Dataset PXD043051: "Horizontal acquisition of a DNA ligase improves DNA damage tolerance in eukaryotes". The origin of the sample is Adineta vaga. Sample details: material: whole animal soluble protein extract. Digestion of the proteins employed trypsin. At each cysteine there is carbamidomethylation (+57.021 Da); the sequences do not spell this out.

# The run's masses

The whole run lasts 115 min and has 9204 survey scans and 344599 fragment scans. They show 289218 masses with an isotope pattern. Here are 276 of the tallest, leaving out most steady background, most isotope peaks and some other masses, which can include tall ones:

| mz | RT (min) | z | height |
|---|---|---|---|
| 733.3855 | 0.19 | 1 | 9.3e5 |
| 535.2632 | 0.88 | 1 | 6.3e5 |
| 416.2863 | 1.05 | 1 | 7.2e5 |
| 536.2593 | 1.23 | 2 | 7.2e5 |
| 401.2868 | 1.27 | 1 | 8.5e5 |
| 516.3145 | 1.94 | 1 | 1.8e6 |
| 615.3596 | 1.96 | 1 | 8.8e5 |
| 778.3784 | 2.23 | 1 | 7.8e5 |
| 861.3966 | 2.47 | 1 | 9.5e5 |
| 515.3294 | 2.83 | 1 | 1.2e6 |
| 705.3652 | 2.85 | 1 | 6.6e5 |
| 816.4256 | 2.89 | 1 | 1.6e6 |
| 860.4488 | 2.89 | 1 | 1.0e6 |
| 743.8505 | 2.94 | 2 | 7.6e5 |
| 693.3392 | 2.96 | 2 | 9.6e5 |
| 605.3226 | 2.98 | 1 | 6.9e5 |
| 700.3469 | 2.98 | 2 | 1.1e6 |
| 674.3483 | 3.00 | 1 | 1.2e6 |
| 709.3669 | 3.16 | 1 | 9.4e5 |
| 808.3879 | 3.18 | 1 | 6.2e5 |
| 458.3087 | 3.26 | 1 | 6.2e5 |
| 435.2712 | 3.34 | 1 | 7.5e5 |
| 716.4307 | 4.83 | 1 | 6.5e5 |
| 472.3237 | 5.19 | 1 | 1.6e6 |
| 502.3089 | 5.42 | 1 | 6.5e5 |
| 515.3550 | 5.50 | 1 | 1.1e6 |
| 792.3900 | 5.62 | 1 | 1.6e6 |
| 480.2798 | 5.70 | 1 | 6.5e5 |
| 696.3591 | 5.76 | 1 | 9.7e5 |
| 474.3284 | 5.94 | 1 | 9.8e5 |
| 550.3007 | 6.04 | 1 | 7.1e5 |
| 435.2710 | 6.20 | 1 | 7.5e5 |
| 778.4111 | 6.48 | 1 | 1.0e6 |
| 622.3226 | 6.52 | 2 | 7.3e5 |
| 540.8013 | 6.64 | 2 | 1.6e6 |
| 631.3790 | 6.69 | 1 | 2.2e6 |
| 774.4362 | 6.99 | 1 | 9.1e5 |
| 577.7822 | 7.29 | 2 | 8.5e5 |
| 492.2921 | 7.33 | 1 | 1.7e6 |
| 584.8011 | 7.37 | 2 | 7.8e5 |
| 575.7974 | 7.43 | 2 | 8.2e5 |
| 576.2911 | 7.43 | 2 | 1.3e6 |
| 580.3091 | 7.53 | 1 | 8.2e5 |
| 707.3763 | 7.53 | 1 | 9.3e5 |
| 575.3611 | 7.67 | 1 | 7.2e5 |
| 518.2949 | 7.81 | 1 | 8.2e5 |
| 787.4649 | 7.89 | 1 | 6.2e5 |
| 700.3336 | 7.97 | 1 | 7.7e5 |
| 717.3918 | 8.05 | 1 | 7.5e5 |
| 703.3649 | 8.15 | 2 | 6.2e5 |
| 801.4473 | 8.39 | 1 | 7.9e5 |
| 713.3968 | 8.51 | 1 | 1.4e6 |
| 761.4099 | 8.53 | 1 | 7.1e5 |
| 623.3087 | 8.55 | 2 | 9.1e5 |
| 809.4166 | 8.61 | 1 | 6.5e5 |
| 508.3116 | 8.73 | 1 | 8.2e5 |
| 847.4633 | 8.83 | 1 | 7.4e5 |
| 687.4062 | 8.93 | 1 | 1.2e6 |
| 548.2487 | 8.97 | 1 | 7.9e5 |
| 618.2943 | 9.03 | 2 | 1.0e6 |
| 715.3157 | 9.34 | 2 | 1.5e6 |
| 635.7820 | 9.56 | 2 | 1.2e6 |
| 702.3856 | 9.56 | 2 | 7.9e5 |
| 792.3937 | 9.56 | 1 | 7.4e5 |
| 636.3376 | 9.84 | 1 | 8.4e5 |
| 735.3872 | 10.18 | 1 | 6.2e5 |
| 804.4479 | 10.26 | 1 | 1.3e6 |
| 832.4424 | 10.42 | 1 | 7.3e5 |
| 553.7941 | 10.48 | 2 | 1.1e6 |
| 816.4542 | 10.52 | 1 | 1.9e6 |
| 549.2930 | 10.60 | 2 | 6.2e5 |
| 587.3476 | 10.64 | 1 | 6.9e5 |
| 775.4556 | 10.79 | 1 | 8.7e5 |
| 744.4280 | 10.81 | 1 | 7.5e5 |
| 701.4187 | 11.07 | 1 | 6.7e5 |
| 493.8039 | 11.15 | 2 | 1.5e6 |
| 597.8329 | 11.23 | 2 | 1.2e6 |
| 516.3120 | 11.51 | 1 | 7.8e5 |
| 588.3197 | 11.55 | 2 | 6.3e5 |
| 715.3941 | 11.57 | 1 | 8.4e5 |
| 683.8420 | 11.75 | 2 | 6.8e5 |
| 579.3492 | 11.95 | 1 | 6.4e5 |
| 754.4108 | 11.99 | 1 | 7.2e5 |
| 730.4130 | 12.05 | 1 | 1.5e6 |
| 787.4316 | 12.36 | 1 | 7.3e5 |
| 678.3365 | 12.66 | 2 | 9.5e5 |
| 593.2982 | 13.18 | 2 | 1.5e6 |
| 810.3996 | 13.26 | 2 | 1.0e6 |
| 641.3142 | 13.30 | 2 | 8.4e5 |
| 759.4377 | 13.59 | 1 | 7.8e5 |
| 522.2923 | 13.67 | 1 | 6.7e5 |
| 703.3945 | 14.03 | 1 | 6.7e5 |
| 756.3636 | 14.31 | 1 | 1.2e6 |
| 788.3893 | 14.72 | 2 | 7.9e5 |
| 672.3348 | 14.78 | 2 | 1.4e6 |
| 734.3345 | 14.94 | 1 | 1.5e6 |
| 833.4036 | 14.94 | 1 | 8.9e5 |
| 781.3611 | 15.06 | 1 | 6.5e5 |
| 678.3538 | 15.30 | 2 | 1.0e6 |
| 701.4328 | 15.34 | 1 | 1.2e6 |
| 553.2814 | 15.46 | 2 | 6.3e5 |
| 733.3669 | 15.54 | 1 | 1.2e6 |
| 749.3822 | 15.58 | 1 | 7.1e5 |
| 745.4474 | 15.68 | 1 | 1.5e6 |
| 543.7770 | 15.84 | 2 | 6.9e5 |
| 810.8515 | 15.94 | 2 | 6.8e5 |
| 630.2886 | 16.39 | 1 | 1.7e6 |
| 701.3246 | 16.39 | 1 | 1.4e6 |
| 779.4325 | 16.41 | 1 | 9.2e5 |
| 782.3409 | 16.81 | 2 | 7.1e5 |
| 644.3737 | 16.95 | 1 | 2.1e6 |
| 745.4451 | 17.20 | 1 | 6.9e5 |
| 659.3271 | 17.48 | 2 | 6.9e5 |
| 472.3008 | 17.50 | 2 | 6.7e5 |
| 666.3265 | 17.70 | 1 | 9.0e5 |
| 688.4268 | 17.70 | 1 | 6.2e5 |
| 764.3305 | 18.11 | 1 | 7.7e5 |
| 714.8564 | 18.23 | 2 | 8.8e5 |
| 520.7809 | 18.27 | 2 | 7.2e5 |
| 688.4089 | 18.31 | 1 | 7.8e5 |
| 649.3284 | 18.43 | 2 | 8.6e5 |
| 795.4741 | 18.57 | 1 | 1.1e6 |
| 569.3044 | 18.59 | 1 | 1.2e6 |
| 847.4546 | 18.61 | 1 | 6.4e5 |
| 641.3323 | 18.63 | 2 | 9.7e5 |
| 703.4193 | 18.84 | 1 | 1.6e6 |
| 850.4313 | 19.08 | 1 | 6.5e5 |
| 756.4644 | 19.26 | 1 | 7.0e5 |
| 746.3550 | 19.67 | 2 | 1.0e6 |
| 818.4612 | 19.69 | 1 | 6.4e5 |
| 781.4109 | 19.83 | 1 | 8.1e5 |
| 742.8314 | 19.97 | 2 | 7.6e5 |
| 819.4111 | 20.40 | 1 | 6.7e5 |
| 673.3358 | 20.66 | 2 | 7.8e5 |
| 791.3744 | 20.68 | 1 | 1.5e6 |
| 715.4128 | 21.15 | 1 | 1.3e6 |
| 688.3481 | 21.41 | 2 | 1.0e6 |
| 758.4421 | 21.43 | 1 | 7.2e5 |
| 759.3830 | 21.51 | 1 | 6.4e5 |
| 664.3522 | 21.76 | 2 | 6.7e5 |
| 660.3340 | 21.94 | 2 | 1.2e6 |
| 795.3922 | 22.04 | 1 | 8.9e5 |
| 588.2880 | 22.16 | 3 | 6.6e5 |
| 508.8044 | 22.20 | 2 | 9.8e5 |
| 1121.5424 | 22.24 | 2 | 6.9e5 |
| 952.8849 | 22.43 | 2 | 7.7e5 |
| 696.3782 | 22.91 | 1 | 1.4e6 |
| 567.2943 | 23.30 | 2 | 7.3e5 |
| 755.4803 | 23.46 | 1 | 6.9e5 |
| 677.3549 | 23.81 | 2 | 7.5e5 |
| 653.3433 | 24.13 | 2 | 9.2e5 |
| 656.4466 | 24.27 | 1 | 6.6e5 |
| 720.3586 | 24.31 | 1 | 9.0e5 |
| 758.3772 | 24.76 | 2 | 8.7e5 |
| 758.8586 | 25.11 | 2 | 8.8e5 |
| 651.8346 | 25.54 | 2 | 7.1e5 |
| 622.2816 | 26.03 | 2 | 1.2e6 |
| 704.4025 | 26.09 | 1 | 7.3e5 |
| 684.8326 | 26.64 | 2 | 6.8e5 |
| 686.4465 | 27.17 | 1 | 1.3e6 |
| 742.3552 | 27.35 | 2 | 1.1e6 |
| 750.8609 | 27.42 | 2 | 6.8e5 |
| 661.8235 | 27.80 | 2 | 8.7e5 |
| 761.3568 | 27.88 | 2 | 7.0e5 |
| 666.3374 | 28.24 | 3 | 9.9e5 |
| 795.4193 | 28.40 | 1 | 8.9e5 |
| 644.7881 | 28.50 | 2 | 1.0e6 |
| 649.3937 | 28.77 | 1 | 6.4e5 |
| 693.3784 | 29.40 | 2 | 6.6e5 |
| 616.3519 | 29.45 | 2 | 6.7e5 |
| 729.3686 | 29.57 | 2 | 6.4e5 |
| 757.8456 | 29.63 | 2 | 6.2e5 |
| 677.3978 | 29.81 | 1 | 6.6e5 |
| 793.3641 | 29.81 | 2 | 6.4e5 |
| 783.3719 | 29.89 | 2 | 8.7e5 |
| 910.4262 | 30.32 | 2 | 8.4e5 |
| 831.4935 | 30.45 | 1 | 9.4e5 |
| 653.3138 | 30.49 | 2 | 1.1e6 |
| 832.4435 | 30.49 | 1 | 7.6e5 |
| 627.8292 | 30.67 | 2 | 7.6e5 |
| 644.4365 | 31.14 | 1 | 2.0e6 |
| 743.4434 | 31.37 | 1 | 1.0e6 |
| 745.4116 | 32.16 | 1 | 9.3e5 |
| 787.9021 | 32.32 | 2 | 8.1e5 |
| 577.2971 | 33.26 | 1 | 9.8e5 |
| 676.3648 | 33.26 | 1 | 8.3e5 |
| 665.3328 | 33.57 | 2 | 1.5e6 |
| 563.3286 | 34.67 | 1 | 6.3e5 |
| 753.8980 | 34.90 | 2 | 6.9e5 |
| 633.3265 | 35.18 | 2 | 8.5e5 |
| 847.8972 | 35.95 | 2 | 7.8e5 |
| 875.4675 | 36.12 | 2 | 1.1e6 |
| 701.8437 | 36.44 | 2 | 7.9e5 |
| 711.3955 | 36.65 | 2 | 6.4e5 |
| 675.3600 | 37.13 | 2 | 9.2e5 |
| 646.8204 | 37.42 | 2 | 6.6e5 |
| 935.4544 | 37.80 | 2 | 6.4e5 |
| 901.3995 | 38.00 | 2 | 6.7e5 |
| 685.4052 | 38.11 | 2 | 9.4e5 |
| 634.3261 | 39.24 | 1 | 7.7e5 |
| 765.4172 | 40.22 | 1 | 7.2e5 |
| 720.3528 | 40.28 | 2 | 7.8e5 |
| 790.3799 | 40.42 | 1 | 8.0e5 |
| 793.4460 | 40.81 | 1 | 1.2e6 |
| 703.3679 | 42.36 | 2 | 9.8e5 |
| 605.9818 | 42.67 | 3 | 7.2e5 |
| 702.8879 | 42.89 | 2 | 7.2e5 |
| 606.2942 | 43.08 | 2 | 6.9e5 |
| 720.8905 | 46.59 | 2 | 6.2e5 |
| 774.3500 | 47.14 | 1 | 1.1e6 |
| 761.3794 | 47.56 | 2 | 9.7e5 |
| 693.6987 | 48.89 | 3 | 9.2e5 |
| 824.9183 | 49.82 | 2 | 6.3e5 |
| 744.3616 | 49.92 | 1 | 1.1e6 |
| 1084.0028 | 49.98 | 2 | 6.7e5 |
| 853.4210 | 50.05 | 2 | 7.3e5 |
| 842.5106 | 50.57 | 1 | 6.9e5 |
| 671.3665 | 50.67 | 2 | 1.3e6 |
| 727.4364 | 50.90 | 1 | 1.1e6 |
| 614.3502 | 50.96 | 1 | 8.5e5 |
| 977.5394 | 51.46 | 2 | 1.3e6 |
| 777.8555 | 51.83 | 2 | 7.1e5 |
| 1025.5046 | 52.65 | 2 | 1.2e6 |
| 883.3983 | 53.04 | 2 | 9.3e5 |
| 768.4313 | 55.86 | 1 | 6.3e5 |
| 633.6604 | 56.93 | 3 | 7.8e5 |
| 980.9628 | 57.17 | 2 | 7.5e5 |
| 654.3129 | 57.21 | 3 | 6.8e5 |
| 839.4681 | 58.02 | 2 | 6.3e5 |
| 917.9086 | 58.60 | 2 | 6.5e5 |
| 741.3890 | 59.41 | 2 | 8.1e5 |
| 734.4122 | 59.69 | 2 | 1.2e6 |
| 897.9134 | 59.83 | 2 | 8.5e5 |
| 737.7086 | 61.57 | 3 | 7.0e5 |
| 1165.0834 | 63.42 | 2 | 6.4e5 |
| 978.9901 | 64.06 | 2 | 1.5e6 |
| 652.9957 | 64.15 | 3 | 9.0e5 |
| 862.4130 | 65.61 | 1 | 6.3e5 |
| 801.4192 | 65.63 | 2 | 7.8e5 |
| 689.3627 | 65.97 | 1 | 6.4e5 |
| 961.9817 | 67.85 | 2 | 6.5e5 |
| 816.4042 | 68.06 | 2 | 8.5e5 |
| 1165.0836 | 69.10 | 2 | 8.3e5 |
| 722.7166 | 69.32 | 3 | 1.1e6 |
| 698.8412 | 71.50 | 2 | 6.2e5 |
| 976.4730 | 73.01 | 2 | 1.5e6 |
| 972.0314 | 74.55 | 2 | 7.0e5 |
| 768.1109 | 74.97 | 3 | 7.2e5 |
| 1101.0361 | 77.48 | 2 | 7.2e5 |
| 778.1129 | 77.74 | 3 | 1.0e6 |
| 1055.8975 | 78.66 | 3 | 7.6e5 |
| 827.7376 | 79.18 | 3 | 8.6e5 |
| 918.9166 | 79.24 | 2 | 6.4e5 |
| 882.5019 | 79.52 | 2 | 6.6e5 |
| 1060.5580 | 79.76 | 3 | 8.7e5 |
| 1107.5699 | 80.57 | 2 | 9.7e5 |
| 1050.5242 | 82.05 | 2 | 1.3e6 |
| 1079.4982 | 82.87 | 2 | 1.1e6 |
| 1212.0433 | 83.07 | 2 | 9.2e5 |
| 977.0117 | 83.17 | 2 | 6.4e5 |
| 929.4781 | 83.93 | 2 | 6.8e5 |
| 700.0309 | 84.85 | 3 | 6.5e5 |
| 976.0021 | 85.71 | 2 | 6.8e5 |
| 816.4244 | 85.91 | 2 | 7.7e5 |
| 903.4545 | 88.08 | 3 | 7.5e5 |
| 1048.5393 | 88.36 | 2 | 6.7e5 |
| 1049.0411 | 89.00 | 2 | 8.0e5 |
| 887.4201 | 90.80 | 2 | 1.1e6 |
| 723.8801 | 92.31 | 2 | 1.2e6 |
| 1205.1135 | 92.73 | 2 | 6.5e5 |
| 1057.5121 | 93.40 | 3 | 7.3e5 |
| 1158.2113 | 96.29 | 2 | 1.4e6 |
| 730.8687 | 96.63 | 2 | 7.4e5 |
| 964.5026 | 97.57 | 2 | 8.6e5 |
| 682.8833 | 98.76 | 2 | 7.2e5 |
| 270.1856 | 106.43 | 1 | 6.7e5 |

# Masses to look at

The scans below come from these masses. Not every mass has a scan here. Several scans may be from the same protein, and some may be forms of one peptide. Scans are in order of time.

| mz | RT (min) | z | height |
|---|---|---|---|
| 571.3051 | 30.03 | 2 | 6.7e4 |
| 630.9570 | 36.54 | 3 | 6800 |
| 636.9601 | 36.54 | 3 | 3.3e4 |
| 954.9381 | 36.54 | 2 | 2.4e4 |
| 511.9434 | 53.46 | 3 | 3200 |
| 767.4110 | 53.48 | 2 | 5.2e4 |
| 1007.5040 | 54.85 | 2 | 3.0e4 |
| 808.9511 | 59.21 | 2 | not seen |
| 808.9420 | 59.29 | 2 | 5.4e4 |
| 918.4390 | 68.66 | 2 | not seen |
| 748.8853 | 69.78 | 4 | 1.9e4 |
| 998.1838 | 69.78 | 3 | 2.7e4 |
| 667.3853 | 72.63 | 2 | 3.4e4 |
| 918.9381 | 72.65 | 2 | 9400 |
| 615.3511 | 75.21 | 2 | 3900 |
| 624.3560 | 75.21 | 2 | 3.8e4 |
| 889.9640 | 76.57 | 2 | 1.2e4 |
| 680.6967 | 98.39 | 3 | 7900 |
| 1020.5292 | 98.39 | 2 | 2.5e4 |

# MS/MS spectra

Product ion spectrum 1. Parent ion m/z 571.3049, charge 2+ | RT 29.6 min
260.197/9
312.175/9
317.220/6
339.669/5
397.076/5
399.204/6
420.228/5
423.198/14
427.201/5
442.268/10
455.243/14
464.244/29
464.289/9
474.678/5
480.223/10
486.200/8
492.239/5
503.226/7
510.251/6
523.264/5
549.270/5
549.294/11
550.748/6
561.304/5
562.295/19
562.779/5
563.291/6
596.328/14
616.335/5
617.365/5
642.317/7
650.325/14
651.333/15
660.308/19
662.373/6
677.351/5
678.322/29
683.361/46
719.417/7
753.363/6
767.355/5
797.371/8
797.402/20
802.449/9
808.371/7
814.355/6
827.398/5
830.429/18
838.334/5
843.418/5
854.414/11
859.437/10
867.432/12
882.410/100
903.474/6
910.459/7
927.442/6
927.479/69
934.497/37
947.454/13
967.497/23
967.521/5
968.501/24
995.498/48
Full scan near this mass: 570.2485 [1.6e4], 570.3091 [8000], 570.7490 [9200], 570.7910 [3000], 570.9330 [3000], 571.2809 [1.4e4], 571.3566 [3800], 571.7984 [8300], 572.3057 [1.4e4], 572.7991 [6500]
Rank 1: unknown

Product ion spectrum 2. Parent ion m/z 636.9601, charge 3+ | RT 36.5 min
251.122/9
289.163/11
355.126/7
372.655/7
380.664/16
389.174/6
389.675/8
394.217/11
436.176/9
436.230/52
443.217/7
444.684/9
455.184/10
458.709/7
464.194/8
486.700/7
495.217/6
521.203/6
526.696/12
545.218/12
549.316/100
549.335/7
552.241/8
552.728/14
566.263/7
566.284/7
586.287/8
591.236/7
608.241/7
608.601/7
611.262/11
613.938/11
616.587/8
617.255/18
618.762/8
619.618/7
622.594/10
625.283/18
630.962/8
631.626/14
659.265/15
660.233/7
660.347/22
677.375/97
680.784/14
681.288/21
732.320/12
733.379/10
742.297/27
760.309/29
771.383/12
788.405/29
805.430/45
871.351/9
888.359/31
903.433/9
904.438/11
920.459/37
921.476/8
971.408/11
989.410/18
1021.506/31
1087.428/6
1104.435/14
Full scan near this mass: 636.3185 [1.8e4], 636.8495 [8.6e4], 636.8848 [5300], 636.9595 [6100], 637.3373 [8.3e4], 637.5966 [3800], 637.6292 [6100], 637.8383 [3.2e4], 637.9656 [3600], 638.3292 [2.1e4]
Rank 1: MFHENTQTDQQLFNR
Confidence in the match: very high
Fragment assignments: [(251.122, "a2"), (289.163, "y2"), (380.664, "b6 2+"), (436.176, "b7-NH3 2+"), (436.230, "y3"), (444.684, "b7 2+"), (486.700, "b8-NH3 2+"), (495.217, "b8 2+"), (545.218, "b4"), (549.316, "y4"), (552.728, "b9 2+"), (566.284, "y9-H2O 2+"), (608.241, "b10-NH3 2+"), (630.962, "parent-H2O 3+"), (659.265, "b5"), (660.347, "y5-NH3"), (677.375, "y5"), (680.784, "b11 2+"), (681.288, "b11 2+ M+1"), (742.297, "b6-H2O"), (760.309, "b6"), (788.405, "y6-NH3"), (805.430, "y6"), (871.351, "b7-NH3"), (888.359, "b7"), (903.433, "y7-NH3"), (920.459, "y7"), (971.408, "b8-H2O"), (989.410, "b8"), (1021.506, "y8"), (1087.428, "b9-NH3"), (1104.435, "b9")]

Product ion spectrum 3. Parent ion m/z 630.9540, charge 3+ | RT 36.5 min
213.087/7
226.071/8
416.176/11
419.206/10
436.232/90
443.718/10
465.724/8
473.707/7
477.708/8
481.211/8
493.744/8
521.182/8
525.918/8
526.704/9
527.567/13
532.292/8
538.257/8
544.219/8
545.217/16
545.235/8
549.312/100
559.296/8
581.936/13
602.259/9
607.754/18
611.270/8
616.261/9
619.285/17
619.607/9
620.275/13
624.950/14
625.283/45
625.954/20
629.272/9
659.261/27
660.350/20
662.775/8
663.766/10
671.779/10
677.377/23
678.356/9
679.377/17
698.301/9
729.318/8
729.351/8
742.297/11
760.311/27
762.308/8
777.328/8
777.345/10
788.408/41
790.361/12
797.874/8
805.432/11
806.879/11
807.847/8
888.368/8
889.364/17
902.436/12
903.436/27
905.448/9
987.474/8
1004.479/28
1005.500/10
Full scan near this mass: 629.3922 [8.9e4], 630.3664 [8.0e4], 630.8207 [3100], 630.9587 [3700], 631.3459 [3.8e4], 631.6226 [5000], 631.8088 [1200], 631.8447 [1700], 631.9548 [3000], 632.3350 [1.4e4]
Compared with scan 2, the neutral mass is about 18.02 Da lighter. Recurring here: scan 2's b4, b5, b6, b7, y3, y4, y5 and y6. Shifted by that mass, divided by the ion's charge: scan 2's b11 2+ to 671.779.
Rank 1: MFHENTQT[-18.0106]DQQLFNR
Confidence in the match: low
Alternatives: MFHENTQTD[-18.0106]QQLFNR [very low]
The fragments leave the site open.
Fragment assignments for the first candidate: [(416.176, "b3"), (419.206, "y3-NH3"), (436.232, "y3"), (493.744, "y8-NH3 2+"), (532.292, "y4-NH3"), (538.257, "y13 3+"), (545.217, "b4"), (549.312, "y4"), (607.754, "b10 2+"), (624.950, "parent-H2O 3+"), (625.283, "parent-NH3 3+"), (659.261, "b5"), (660.350, "y5-NH3"), (662.775, "b11-H2O 2+"), (671.779, "b11 2+"), (677.377, "y5"), (729.351, "y12-H2O 2+"), (742.297, "b6-H2O"), (760.311, "b6"), (788.408, "y6-NH3"), (797.874, "y13-H2O 2+"), (805.432, "y6"), (806.879, "y13 2+"), (888.368, "b7"), (903.436, "y7-NH3")]

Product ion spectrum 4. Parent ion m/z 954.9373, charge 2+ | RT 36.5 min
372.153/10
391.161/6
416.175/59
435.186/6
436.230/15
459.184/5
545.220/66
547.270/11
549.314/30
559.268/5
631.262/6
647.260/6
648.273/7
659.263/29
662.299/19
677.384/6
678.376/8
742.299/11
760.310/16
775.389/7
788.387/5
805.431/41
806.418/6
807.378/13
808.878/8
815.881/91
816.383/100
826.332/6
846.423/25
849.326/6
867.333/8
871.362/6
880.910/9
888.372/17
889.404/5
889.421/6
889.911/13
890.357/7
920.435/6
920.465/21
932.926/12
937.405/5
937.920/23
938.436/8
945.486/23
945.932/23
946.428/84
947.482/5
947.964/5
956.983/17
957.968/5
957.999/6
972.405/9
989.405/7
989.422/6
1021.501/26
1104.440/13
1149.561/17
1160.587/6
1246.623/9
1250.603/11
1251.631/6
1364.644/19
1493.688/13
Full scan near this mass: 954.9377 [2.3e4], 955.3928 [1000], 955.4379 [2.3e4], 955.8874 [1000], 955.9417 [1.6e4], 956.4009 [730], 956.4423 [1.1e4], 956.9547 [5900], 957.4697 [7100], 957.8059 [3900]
The same neutral mass as scan 2, at another charge and at about the same time. The peaks in common include scan 2's b8, b9, y3, y4, y5, y6, y7 and y8.
Rank 1: MFHENTQTDQQLFNR
Confidence in the match: very high
Fragment assignments: [(372.153, "internal-DQQ"), (416.175, "b3"), (436.230, "y3"), (545.220, "b4"), (549.314, "y4"), (631.262, "a5"), (659.263, "b5"), (677.384, "y5"), (742.299, "b6-H2O"), (760.310, "b6"), (805.431, "y6"), (807.378, "y13-NH3 2+"), (815.881, "y13 2+"), (816.383, "y13 2+ M+1"), (880.910, "y14-NH3 2+"), (888.372, "b7"), (889.421, "y14 2+"), (920.465, "y7"), (945.932, "parent-H2O 2+"), (946.428, "parent-NH3 2+"), (972.405, "b8-NH3"), (989.422, "b8"), (1021.501, "y8"), (1104.440, "b9"), (1149.561, "y9"), (1250.603, "y10"), (1364.644, "y11"), (1493.688, "y12")]

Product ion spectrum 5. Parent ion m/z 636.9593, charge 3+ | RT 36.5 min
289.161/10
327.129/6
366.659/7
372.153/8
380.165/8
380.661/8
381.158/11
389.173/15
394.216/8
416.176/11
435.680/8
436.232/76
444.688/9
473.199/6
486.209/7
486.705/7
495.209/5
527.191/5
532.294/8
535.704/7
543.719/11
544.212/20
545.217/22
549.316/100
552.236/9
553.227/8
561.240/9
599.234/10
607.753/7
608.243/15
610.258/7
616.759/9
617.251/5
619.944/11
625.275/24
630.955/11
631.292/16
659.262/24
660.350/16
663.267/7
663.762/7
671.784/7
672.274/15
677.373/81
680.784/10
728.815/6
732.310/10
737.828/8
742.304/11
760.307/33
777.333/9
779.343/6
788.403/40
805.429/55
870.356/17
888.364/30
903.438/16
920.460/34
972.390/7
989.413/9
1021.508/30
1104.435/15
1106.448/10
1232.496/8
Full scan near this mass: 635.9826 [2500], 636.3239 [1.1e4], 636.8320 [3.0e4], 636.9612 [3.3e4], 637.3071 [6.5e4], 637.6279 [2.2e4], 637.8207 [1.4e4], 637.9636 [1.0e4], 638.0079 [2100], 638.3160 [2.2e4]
The same precursor as scan 2 and at about the same time. Recurring here: that scan's b11 2+, y2, y3, y4, y5, y6, y7 and y8.
Rank 1: MFHENTQTDQQLFNR
Confidence in the match: very high
Fragment assignments: [(289.161, "y2"), (372.153, "internal-DQQ"), (380.661, "b6 2+"), (416.176, "b3"), (435.680, "b7-H2O 2+"), (436.232, "y3"), (444.688, "b7 2+"), (473.199, "internal-ENTQ"), (486.209, "b8-H2O 2+"), (486.705, "b8-NH3 2+"), (495.209, "b8 2+"), (532.294, "y4-NH3"), (543.719, "b9-H2O 2+"), (544.212, "b9-NH3 2+"), (545.217, "b4"), (549.316, "y4"), (607.753, "b10-H2O 2+"), (608.243, "b10-NH3 2+"), (616.759, "b10 2+"), (630.955, "parent-H2O 3+"), (631.292, "parent-NH3 3+"), (659.262, "b5"), (660.350, "y5-NH3"), (671.784, "b11-H2O 2+"), (672.274, "b11-NH3 2+"), (677.373, "y5"), (680.784, "b11 2+"), (728.815, "b12-NH3 2+"), (732.310, "a6"), (742.304, "b6-H2O"), (760.307, "b6"), (788.403, "y6-NH3"), (805.429, "y6"), (870.356, "b7-H2O"), (888.364, "b7"), (903.438, "y7-NH3"), (920.460, "y7"), (972.390, "b8-NH3"), (989.413, "b8"), (1021.508, "y8"), (1104.435, "b9"), (1232.496, "b10")]

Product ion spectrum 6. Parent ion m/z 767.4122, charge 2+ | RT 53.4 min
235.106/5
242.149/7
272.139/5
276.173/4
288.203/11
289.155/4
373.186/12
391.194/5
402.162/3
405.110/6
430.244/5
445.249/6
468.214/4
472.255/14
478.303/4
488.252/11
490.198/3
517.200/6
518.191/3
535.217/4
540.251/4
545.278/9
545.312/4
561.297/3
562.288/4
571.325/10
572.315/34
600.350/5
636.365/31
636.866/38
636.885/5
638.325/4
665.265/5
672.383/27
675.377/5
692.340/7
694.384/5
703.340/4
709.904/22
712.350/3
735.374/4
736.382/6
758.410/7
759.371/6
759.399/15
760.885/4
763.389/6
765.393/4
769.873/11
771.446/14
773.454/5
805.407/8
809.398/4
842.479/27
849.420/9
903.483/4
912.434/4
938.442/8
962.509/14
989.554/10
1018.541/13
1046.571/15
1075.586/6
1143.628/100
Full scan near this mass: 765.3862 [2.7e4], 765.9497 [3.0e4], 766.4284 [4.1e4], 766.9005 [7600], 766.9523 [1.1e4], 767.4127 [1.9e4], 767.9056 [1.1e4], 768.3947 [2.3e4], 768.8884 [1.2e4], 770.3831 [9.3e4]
Rank 1: DFKPGFAVVQVGNR
Confidence in the match: very high
Fragment assignments: [(235.106, "a2"), (272.139, "y2-NH3"), (276.173, "internal-FK"), (373.186, "b3-H2O"), (391.194, "b3"), (430.244, "internal-FKPG"), (445.249, "y4"), (472.255, "b9-H2O 2+"), (488.252, "b4"), (545.278, "b5"), (571.325, "internal-PGFAVV"), (572.315, "y11 2+"), (636.365, "y12 2+"), (636.866, "y12 2+ M+1"), (672.383, "y6"), (692.340, "b6"), (709.904, "y13 2+"), (758.410, "parent-H2O 2+"), (763.389, "b7"), (771.446, "y7"), (842.479, "y8"), (989.554, "y9"), (1046.571, "y10"), (1143.628, "y11")]

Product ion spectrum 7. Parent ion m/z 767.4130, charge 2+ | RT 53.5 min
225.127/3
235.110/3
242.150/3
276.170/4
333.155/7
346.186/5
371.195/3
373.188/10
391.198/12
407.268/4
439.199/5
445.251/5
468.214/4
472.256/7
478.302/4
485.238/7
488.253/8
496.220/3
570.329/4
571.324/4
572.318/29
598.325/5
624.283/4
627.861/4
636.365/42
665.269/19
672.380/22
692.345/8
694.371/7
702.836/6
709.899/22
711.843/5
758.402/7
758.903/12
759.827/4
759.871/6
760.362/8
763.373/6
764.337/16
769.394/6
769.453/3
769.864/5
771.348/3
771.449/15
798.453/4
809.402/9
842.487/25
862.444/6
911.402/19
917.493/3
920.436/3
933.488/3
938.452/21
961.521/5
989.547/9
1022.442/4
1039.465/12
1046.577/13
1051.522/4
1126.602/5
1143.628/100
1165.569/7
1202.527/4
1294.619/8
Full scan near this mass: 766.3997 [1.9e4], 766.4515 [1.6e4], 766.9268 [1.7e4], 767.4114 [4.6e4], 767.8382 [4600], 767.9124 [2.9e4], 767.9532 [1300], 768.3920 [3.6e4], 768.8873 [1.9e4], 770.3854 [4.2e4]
The same precursor as scan 6 and at about the same time. Recurring here: scan 6's y7, y8, y9, y10, y11, y11 2+, y12 2+ and y13 2+.
Rank 1: DFKPGFAVVQVGNR
Confidence in the match: very high
Fragment assignments: [(235.110, "a2"), (276.170, "internal-FK"), (346.186, "y3"), (373.188, "b3-H2O"), (391.198, "b3"), (445.251, "y4"), (472.256, "b9-H2O 2+"), (488.253, "b4"), (571.324, "internal-PGFAVV"), (572.318, "y11 2+"), (636.365, "y12 2+"), (672.380, "y6"), (692.345, "b6"), (709.899, "y13 2+"), (758.402, "parent-H2O 2+"), (758.903, "parent-NH3 2+"), (763.373, "b7"), (771.449, "y7"), (842.487, "y8"), (862.444, "b8"), (961.521, "b9"), (989.547, "y9"), (1046.577, "y10"), (1126.602, "y11-NH3"), (1143.628, "y11")]

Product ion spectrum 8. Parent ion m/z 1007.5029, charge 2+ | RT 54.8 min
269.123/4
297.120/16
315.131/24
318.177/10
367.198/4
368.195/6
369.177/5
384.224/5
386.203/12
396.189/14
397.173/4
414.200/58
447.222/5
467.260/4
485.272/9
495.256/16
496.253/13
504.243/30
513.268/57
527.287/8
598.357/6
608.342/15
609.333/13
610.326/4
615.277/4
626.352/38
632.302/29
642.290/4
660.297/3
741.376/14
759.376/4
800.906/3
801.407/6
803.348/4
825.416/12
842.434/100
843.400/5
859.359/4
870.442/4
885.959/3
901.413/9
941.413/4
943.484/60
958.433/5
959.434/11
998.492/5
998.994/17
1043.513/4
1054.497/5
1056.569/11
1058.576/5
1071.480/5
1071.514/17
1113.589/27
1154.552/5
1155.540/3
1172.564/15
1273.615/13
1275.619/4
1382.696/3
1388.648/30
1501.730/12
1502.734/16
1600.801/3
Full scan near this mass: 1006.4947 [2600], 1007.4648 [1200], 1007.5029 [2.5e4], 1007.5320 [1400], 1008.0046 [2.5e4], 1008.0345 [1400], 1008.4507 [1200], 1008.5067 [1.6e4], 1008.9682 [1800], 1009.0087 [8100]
Rank 1: none found

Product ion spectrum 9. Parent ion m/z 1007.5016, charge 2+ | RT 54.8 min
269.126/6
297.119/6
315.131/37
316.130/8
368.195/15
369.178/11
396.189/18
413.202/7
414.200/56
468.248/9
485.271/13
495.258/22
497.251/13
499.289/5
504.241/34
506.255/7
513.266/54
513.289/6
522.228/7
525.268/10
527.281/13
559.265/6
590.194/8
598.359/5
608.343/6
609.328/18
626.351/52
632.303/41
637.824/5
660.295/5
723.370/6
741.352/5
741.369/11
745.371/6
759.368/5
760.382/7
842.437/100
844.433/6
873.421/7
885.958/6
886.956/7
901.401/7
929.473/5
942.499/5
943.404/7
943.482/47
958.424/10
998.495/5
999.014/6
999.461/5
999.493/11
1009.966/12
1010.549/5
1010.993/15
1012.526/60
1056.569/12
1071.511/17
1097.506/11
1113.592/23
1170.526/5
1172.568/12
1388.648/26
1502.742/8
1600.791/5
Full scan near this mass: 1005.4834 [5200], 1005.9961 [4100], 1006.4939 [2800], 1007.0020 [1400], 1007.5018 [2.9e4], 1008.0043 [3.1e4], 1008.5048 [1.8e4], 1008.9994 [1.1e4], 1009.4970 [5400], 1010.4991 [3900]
Rank 1: no reliable match

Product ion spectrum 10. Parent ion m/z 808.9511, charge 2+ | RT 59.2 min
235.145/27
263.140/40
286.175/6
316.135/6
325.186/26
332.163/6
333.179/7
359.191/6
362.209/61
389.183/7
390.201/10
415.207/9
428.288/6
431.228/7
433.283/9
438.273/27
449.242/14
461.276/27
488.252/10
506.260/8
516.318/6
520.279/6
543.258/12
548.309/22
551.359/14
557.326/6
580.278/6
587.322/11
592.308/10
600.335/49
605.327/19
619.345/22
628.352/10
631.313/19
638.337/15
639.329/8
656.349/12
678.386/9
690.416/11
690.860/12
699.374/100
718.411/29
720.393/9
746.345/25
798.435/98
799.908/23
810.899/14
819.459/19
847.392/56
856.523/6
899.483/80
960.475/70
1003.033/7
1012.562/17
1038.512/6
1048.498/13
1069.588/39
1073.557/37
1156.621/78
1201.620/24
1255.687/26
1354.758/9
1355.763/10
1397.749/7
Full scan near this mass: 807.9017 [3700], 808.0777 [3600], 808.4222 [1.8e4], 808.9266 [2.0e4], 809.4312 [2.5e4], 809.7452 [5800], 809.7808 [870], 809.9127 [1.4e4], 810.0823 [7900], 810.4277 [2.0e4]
Rank 1: YVVVSGITPTPLGEGK
Confidence in the match: very high
Fragment assignments: [(235.145, "a2"), (263.140, "b2"), (286.175, "internal-VVS"), (333.179, "y3"), (359.191, "internal-SGIT"), (362.209, "b3"), (390.201, "y4"), (433.283, "a4"), (461.276, "b4"), (548.309, "b5"), (587.322, "b6-H2O"), (600.335, "y6"), (605.327, "b6"), (619.345, "y13-H2O 2+"), (628.352, "y13 2+"), (690.416, "a7"), (718.411, "b7"), (798.435, "y8"), (819.459, "b8"), (899.483, "y9"), (1012.562, "y10"), (1069.588, "y11"), (1156.621, "y12"), (1255.687, "y13"), (1354.758, "y14"), (1355.763, "y14 M+1")]

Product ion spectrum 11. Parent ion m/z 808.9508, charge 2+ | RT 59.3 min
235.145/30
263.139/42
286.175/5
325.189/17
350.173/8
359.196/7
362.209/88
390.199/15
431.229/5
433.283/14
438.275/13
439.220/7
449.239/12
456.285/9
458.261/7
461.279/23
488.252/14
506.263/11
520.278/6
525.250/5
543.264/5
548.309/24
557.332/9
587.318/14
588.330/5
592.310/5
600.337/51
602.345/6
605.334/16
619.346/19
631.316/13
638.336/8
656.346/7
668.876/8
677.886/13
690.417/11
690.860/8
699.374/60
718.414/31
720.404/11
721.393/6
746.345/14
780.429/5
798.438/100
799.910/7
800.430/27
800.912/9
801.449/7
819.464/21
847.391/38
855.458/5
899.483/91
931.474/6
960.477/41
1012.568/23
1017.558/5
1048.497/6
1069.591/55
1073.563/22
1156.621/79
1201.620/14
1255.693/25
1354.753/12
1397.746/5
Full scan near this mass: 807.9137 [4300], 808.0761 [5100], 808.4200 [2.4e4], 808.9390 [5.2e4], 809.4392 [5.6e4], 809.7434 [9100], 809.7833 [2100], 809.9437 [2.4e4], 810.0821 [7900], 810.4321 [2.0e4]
The same precursor as scan 10 and at about the same time. Shared peaks include that scan's y6, y8, y9, y10, y11, y12, y13 and y14.
Rank 1: YVVVSGITPTPLGEGK
Confidence in the match: very high
Fragment assignments: [(235.145, "a2"), (263.139, "b2"), (286.175, "internal-VVS"), (359.196, "internal-SGIT"), (362.209, "b3"), (390.199, "y4"), (433.283, "a4"), (461.279, "b4"), (548.309, "b5"), (587.318, "b6-H2O"), (600.337, "y6"), (605.334, "b6"), (619.346, "y13-H2O 2+"), (668.876, "y14-H2O 2+"), (677.886, "y14 2+"), (690.417, "a7"), (718.414, "b7"), (780.429, "y8-H2O"), (798.438, "y8"), (800.430, "parent-NH3 2+"), (801.449, "b8-H2O"), (819.464, "b8"), (899.483, "y9"), (1012.568, "y10"), (1017.558, "b10"), (1069.591, "y11"), (1156.621, "y12"), (1255.693, "y13"), (1354.753, "y14")]

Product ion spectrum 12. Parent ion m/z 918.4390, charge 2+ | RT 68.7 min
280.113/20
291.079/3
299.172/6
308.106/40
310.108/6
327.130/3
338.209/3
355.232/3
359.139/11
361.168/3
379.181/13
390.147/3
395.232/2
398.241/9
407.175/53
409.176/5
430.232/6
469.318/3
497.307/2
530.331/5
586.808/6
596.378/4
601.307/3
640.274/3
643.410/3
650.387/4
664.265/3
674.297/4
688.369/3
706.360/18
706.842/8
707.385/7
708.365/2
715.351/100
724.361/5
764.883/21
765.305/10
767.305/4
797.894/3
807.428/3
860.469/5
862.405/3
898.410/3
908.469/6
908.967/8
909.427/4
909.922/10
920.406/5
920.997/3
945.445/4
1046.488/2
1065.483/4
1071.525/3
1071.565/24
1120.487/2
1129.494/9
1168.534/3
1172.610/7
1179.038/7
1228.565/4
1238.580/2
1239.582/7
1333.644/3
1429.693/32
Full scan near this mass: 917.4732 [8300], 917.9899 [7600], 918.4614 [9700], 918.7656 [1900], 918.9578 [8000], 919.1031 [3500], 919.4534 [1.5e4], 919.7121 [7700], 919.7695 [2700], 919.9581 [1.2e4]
Rank 1: CFVPCTPNGCIELIR
Confidence in the match: very high
Fragment assignments: [(280.113, "a2"), (308.106, "b2"), (359.139, "internal-PCT"), (379.181, "a3"), (407.175, "b3"), (530.331, "y4"), (586.808, "y10 2+"), (643.410, "y5"), (664.265, "b5"), (706.842, "y12-NH3 2+"), (715.351, "y12 2+"), (764.883, "y13 2+"), (765.305, "b6"), (860.469, "y7"), (909.427, "parent-H2O 2+"), (909.922, "parent-NH3 2+"), (1071.565, "y9"), (1172.610, "y10"), (1429.693, "y12")]

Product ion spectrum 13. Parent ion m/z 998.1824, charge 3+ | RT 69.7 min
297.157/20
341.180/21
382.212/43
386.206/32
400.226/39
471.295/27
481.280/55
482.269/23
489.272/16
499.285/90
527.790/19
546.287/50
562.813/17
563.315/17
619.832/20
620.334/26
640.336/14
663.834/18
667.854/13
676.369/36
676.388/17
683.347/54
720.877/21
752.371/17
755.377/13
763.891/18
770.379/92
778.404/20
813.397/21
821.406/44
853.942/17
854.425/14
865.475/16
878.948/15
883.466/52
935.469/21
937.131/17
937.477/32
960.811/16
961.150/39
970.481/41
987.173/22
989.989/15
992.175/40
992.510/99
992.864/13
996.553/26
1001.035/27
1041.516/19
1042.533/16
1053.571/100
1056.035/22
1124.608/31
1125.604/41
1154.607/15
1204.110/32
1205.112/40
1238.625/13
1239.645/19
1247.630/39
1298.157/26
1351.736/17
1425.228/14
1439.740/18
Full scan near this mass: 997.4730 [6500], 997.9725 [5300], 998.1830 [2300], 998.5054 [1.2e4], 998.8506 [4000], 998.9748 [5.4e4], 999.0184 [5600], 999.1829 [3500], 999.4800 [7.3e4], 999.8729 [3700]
Rank 1: IANTVSPDKDIDGLSDLNAGLLSHGNLDK
Confidence in the match: very high
Fragment assignments: [(341.180, "internal-PDK"), (382.212, "b4-H2O"), (386.206, "internal-ANTV"), (400.226, "b4"), (471.295, "a5"), (481.280, "b5-H2O"), (482.269, "b5-NH3"), (489.272, "y4"), (499.285, "b5"), (546.287, "y5"), (562.813, "y11 2+"), (563.315, "y11 2+ M+1"), (619.832, "y12 2+"), (620.334, "y12 2+ M+1"), (663.834, "b13 2+"), (667.854, "y13-NH3 2+"), (676.369, "y13 2+"), (683.347, "y6"), (752.371, "y7-H2O"), (755.377, "b15-NH3 2+"), (763.891, "b15 2+"), (770.379, "y7"), (821.406, "b16 2+"), (853.942, "y17-NH3 2+"), (883.466, "y8"), (970.481, "b19 2+"), (989.989, "b20-H2O 2+"), (992.175, "parent-H2O 3+"), (992.510, "parent-NH3 3+"), (996.553, "y9"), (1041.516, "b10"), (1053.571, "y10"), (1124.608, "y11"), (1125.604, "y11 M+1"), (1154.607, "b11"), (1204.110, "y23 2+"), (1247.630, "y24 2+"), (1351.736, "y13"), (1439.740, "b14")]

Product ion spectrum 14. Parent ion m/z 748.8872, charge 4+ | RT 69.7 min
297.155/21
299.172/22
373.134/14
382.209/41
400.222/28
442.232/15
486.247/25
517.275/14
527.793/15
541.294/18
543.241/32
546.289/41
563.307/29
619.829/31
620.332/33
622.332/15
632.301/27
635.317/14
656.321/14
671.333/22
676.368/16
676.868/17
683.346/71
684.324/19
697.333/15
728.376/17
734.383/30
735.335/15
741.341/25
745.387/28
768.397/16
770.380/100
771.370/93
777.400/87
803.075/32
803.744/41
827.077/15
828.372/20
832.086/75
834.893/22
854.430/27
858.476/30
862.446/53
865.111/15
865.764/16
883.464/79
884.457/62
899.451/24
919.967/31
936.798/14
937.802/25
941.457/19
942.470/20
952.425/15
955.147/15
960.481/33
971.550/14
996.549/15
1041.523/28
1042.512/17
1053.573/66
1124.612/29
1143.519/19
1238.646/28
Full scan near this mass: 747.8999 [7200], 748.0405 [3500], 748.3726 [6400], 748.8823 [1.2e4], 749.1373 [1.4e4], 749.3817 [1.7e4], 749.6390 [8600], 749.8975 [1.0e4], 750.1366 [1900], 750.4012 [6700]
Same neutral mass as scan 13, at another charge and at about the same time. Shared peaks include that scan's y6, y7, y8, y9, y10, y11, y12 2+ and y13 2+.
Rank 1: IANTVSPDKDIDGLSDLNAGLLSHGNLDK
Confidence in the match: very high
Fragment assignments: [(299.172, "b3"), (382.209, "b4-H2O"), (400.222, "b4"), (442.232, "y8 2+"), (546.289, "y5"), (619.829, "y12 2+"), (620.332, "y12 2+ M+1"), (635.317, "b12 2+"), (676.368, "y13 2+"), (676.868, "y13 2+ M+1"), (683.346, "y6"), (684.324, "internal-PDKDID"), (768.397, "y15-H2O 2+"), (770.380, "y7"), (777.400, "y15 2+"), (803.075, "y23 3+"), (832.086, "y24 3+"), (862.446, "y17 2+"), (865.111, "y25 3+"), (883.464, "y8"), (919.967, "y18 2+"), (936.798, "y27 3+"), (960.481, "y28 3+"), (996.549, "y9"), (1041.523, "b10"), (1053.573, "y10"), (1124.612, "y11"), (1238.646, "y12")]

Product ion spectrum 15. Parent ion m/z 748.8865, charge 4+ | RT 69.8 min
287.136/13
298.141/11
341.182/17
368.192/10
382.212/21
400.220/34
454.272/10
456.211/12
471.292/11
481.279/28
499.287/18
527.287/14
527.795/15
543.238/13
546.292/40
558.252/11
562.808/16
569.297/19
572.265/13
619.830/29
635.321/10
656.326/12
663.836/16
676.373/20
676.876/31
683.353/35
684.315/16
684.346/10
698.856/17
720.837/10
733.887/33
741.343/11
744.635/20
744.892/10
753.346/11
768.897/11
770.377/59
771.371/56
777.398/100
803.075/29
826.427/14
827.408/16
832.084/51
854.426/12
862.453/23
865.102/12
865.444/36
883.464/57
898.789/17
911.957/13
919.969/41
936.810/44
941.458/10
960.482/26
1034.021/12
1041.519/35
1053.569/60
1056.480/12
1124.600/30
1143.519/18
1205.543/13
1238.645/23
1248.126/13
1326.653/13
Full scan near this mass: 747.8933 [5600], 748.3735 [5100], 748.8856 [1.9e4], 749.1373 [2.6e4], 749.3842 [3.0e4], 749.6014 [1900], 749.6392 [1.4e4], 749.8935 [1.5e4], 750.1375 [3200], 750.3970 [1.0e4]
The same precursor as scan 14 and at about the same time. Recurring here: that scan's y15 2+, y17 2+, y18 2+, y23 3+, y24 3+, y25 3+, y27 3+ and y28 3+.
Rank 1: IANTVSPDKDIDGLSDLNAGLLSHGNLDK
Confidence in the match: very high
Fragment assignments: [(287.136, "internal-ANT"), (341.182, "internal-PDK"), (382.212, "b4-H2O"), (400.220, "b4"), (456.211, "internal-PDKD"), (471.292, "a5"), (481.279, "b5-H2O"), (499.287, "b5"), (527.287, "y10 2+"), (546.292, "y5"), (562.808, "y11 2+"), (569.297, "b6-NH3"), (619.830, "y12 2+"), (635.321, "b12 2+"), (663.836, "b13 2+"), (676.373, "y13 2+"), (676.876, "y13 2+ M+1"), (683.353, "y6"), (684.315, "internal-PDKDID"), (733.887, "y14 2+"), (744.635, "parent-NH3 4+"), (744.892, "parent-NH3 4+ M+1"), (753.346, "y7-NH3"), (768.897, "y15-NH3 2+"), (770.377, "y7"), (777.398, "y15 2+"), (803.075, "y23 3+"), (832.084, "y24 3+"), (862.453, "y17 2+"), (865.102, "y25 3+"), (865.444, "y8-H2O"), (883.464, "y8"), (898.789, "y26 3+"), (919.969, "y18 2+"), (936.810, "y27 3+"), (960.482, "y28 3+"), (1034.021, "y20 2+"), (1041.519, "b10"), (1053.569, "y10"), (1124.600, "y11"), (1238.645, "y12"), (1326.653, "b13")]

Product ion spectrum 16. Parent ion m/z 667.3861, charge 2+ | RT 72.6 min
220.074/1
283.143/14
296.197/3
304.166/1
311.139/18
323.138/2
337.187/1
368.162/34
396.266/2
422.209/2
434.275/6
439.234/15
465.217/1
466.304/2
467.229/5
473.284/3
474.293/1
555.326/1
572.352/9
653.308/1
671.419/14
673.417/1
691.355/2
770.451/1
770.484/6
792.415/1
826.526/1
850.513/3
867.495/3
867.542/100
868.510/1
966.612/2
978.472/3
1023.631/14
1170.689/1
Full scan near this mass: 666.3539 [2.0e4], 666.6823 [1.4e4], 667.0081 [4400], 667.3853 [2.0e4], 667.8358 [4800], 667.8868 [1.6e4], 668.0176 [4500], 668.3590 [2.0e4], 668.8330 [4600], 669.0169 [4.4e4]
Rank 1: no confident match

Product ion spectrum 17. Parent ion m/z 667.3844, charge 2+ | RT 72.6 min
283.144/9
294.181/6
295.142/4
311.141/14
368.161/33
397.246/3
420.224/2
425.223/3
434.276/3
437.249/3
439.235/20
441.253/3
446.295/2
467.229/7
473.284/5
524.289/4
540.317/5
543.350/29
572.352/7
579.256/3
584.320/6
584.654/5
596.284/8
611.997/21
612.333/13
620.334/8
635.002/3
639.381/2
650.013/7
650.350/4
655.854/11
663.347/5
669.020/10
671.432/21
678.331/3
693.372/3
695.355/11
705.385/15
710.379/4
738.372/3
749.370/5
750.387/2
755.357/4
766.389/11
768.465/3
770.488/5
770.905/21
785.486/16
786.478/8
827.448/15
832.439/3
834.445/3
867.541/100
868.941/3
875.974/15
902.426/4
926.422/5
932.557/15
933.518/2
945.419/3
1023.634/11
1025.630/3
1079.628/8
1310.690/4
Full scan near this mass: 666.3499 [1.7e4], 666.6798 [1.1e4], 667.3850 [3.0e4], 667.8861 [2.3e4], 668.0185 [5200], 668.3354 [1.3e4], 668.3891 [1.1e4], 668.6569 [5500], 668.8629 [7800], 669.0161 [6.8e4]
Rank 1: no peptide assigned

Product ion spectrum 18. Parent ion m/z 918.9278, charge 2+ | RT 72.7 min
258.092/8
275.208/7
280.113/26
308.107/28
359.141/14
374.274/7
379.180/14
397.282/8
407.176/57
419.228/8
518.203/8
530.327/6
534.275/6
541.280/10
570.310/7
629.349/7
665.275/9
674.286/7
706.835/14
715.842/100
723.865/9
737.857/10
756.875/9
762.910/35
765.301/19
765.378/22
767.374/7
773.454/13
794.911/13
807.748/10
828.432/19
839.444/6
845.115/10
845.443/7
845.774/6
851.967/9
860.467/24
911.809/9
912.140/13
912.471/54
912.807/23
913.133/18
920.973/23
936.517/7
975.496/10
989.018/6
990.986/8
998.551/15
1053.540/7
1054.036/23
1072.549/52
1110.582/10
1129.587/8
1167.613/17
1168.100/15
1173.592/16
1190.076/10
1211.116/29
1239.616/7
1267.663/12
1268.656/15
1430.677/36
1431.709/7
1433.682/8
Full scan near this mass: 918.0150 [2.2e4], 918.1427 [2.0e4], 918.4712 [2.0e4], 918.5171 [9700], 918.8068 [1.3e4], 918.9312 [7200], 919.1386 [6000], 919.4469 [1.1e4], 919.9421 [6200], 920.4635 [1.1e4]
Relative to scan 12, this peptide measures about 0.98 Da heavier. The peaks in common include that scan's b2, b3, b6, y4 and y7. Shifted by that mass, divided by the ion's charge: scan 12's y9 to 1072.549, y10 to 1173.592, y12 to 1430.677, y12 2+ to 715.842, y13 2+ to 765.378.
Rank 1: CFVPCTPN[+0.9840]GCIELIR
Confidence in the match: very high
Fragment assignments: [(258.092, "internal-PC"), (280.113, "a2"), (308.107, "b2"), (359.141, "internal-PCT"), (379.180, "a3"), (407.176, "b3"), (530.327, "y4"), (706.835, "y12-H2O 2+"), (715.842, "y12 2+"), (765.301, "b6"), (765.378, "y13 2+"), (860.467, "y7"), (975.496, "y8"), (1072.549, "y9"), (1173.592, "y10"), (1430.677, "y12")]

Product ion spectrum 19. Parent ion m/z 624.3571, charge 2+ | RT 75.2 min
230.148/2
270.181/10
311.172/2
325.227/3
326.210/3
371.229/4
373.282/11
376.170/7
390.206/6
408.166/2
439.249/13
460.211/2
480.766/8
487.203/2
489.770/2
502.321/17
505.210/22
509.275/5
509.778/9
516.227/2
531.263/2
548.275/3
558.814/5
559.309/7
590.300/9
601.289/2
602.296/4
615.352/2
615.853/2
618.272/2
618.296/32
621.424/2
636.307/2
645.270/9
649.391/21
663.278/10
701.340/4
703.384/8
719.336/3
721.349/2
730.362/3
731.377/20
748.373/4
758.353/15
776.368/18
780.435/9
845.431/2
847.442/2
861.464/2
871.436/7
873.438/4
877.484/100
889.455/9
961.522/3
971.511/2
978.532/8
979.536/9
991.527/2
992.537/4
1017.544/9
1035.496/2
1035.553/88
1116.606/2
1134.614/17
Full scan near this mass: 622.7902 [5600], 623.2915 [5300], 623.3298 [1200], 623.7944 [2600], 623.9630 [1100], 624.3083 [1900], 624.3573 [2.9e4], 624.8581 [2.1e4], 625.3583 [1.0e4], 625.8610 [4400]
Rank 1: IVGTPMFELLK
Confidence in the match: very high
Fragment assignments: [(270.181, "b3"), (371.229, "b4"), (373.282, "y3"), (376.170, "internal-PMF"), (439.249, "y7 2+"), (480.766, "y8-H2O 2+"), (489.770, "y8 2+"), (502.321, "y4"), (505.210, "internal-PMFE"), (509.275, "y9-H2O 2+"), (558.814, "y10-H2O 2+"), (615.352, "parent-H2O 2+"), (615.853, "parent-H2O 2+ M+1"), (618.296, "internal-PMFEL"), (649.391, "y5"), (731.377, "internal-PMFELL"), (780.435, "y6"), (877.484, "y7"), (978.532, "y8"), (979.536, "y8 M+1"), (1017.544, "y9-H2O"), (1035.553, "y9"), (1116.606, "y10-H2O"), (1134.614, "y10")]

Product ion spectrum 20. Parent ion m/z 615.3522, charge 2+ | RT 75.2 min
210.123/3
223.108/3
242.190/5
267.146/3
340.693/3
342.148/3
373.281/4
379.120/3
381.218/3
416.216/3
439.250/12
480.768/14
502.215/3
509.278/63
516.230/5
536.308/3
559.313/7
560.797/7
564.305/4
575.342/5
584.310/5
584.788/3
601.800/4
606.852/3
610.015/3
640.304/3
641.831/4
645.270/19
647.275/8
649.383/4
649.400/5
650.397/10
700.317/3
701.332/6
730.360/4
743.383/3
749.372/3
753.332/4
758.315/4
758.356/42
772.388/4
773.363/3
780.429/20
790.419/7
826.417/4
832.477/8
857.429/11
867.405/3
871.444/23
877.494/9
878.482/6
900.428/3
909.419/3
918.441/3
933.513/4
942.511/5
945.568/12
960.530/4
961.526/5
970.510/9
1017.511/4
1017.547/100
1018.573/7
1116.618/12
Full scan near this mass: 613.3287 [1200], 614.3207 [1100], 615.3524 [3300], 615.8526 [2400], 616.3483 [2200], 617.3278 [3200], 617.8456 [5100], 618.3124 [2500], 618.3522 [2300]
Relative to scan 19, the neutral mass is about 18.01 Da lighter. Recurring here: that scan's y3, y5, y6, y7 and y7 2+. Shifted by that mass, divided by the ion's charge: that scan's y8 to 960.530, y8 2+ to 480.768, y9 to 1017.547, y10 to 1116.618.
Rank 1: IVGT[-18.0106]PMFELLK
Confidence in the match: high
Fragment assignments: [(242.190, "a3"), (373.281, "y3"), (439.250, "y7 2+"), (480.768, "y8 2+"), (509.278, "y9 2+"), (606.852, "parent-NH3 2+"), (649.400, "y5"), (780.429, "y6"), (857.429, "b8"), (877.494, "y7"), (942.511, "y8-H2O"), (960.530, "y8"), (961.526, "y8 M+1"), (970.510, "b9"), (1017.547, "y9"), (1116.618, "y10")]

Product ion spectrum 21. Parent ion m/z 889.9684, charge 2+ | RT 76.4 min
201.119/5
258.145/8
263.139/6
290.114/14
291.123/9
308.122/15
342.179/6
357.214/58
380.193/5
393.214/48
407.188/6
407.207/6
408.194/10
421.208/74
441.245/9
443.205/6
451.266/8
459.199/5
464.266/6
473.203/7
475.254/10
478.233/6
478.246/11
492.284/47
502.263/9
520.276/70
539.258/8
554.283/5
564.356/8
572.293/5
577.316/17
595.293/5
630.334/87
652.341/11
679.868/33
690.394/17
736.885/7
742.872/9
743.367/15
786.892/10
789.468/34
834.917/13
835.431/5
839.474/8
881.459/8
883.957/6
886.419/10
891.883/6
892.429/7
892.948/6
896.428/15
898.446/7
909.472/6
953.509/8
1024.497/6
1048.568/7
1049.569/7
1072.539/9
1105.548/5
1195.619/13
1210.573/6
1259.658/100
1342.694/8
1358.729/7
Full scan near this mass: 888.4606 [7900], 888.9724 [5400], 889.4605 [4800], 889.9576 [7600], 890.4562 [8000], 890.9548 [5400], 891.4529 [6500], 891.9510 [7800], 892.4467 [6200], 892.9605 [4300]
Rank 1: YSGLVPNCVVIVATMR
Confidence in the match: very high
Fragment assignments: [(258.145, "internal-SGL"), (290.114, "b3-H2O"), (308.122, "b3"), (357.214, "internal-SGLV"), (393.214, "a4"), (407.207, "y3"), (421.208, "b4"), (478.246, "y4"), (492.284, "a5"), (502.263, "b5-H2O"), (520.276, "b5"), (577.316, "y5"), (630.334, "y11 2+"), (679.868, "y12 2+"), (690.394, "y6"), (789.468, "y7"), (881.459, "parent-NH3 2+"), (1048.568, "y9"), (1049.569, "y9 M+1"), (1259.658, "y11"), (1358.729, "y12")]

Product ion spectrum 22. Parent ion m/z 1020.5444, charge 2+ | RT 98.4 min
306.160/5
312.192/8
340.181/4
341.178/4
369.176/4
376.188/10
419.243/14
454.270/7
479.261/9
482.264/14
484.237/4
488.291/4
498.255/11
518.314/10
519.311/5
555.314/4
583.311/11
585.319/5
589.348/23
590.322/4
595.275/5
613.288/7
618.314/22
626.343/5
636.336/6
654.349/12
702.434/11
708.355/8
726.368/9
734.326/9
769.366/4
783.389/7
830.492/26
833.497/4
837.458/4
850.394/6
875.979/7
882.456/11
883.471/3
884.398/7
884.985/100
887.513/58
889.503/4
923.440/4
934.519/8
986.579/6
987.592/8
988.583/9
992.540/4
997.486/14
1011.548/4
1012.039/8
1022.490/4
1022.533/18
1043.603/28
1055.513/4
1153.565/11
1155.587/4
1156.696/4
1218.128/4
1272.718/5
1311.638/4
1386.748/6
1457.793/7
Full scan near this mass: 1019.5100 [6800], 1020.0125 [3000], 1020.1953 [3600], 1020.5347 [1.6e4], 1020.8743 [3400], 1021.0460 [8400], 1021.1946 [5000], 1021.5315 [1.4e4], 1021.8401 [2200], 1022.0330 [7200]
Rank 1: DGVPITADDLGVGGALAVLMR
Confidence in the match: very high
Fragment assignments: [(306.160, "y2"), (312.192, "internal-PIT"), (369.176, "b4"), (419.243, "y3"), (454.270, "a5"), (482.264, "b5"), (498.255, "internal-PITAD"), (518.314, "y4"), (555.314, "a6"), (583.311, "b6"), (589.348, "y5"), (636.336, "b7-H2O"), (654.349, "b7"), (702.434, "y6"), (769.366, "b8"), (830.492, "y8"), (875.979, "y18-H2O 2+"), (884.398, "b9"), (884.985, "y18 2+"), (887.513, "y9"), (934.519, "y19 2+"), (986.579, "y10"), (997.486, "b10"), (1011.548, "parent-H2O 2+"), (1012.039, "parent-NH3 2+"), (1043.603, "y11"), (1153.565, "b12"), (1156.696, "y12"), (1386.748, "y14"), (1457.793, "y15")]

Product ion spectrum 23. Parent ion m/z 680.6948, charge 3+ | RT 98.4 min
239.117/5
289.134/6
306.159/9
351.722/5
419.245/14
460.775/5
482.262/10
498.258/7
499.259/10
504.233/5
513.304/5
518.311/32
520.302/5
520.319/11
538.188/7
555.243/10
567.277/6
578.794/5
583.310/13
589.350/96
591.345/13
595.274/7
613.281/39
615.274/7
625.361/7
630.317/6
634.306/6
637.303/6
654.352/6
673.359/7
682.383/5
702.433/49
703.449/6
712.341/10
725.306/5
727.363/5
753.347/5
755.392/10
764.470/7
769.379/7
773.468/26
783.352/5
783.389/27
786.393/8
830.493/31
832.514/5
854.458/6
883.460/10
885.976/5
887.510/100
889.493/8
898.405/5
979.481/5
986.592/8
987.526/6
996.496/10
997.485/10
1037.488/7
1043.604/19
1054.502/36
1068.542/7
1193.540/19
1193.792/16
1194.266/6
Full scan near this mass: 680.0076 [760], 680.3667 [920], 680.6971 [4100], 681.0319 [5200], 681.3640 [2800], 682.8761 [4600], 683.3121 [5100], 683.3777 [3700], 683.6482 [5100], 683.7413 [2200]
Same neutral mass as scan 22, in a different charge state and at about the same time. The peaks in common include scan 22's y3, y4, y5, y6, y8, y9, y10 and y11.
Rank 1: DGVPITADDLGVGGALAVLMR
Confidence in the match: very high
Fragment assignments: [(289.134, "y2-NH3"), (306.159, "y2"), (351.722, "y6 2+"), (419.245, "y3"), (482.262, "b5"), (498.258, "internal-PITAD"), (518.311, "y4"), (583.310, "b6"), (589.350, "y5"), (613.281, "internal-PITADD"), (654.352, "b7"), (702.433, "y6"), (769.379, "b8"), (773.468, "y7"), (830.493, "y8"), (887.510, "y9"), (979.481, "b10-H2O"), (986.592, "y10"), (997.485, "b10"), (1043.604, "y11"), (1054.502, "b11")]

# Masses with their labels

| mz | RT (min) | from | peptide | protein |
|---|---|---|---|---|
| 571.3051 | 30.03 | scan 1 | unknown | - |
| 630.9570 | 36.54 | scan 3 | MFHENTQT[-18.0106]DQQLFNR (site uncertain) | C-1-tetrahydrofolate synthase, cytoplasmic (A0A814QJX9) |
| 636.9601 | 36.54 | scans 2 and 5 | MFHENTQTDQQLFNR | C-1-tetrahydrofolate synthase, cytoplasmic (A0A814QJX9) |
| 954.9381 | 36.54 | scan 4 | MFHENTQTDQQLFNR | C-1-tetrahydrofolate synthase, cytoplasmic (A0A814QJX9) |
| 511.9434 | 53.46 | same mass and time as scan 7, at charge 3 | DFKPGFAVVQVGNR | C-1-tetrahydrofolate synthase, cytoplasmic (A0A814QJX9) |
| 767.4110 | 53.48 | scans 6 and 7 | DFKPGFAVVQVGNR | C-1-tetrahydrofolate synthase, cytoplasmic (A0A814QJX9) |
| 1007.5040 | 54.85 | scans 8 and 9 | unknown | - |
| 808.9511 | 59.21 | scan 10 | YVVVSGITPTPLGEGK | C-1-tetrahydrofolate synthase, cytoplasmic (A0A814QJX9) |
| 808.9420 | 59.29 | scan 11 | YVVVSGITPTPLGEGK | C-1-tetrahydrofolate synthase, cytoplasmic (A0A814QJX9) |
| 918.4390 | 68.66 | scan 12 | CFVPCTPNGCIELIR | C-1-tetrahydrofolate synthase, cytoplasmic (A0A814QJX9) |
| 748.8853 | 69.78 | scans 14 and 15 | IANTVSPDKDIDGLSDLNAGLLSHGNLDK | C-1-tetrahydrofolate synthase, cytoplasmic (A0A814QJX9) |
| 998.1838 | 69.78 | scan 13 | IANTVSPDKDIDGLSDLNAGLLSHGNLDK | C-1-tetrahydrofolate synthase, cytoplasmic (A0A814QJX9) |
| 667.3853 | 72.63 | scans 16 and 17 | unknown | - |
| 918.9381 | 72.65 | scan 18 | CFVPCTPN[+0.9840]GCIELIR | C-1-tetrahydrofolate synthase, cytoplasmic (A0A814QJX9) |
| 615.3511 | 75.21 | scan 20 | IVGT[-18.0106]PMFELLK | C-1-tetrahydrofolate synthase, cytoplasmic (A0A814QJX9) |
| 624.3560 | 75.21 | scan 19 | IVGTPMFELLK | C-1-tetrahydrofolate synthase, cytoplasmic (A0A814QJX9) |
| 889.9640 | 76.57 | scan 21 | YSGLVPNCVVIVATMR | C-1-tetrahydrofolate synthase, cytoplasmic (A0A814QJX9) |
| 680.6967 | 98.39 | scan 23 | DGVPITADDLGVGGALAVLMR | C-1-tetrahydrofolate synthase, cytoplasmic (A0A814QJX9) |
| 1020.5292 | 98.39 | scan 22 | DGVPITADDLGVGGALAVLMR | C-1-tetrahydrofolate synthase, cytoplasmic (A0A814QJX9) |

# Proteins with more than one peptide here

- Scans 2, 3, 4, 5, 6, 7, 10, 11, 12, 13, 14, 15, 18, 19, 20, 21, 22 and 23: 8 peptides of C-1-tetrahydrofolate synthase, cytoplasmic (XAT740_LOCUS19366, A0A814QJX9, Adineta ricciae). These scans cover residues 35-48, 116-159, 178-188, 372-387, 465-479, 597-617 and 688-703 of its 936 residues.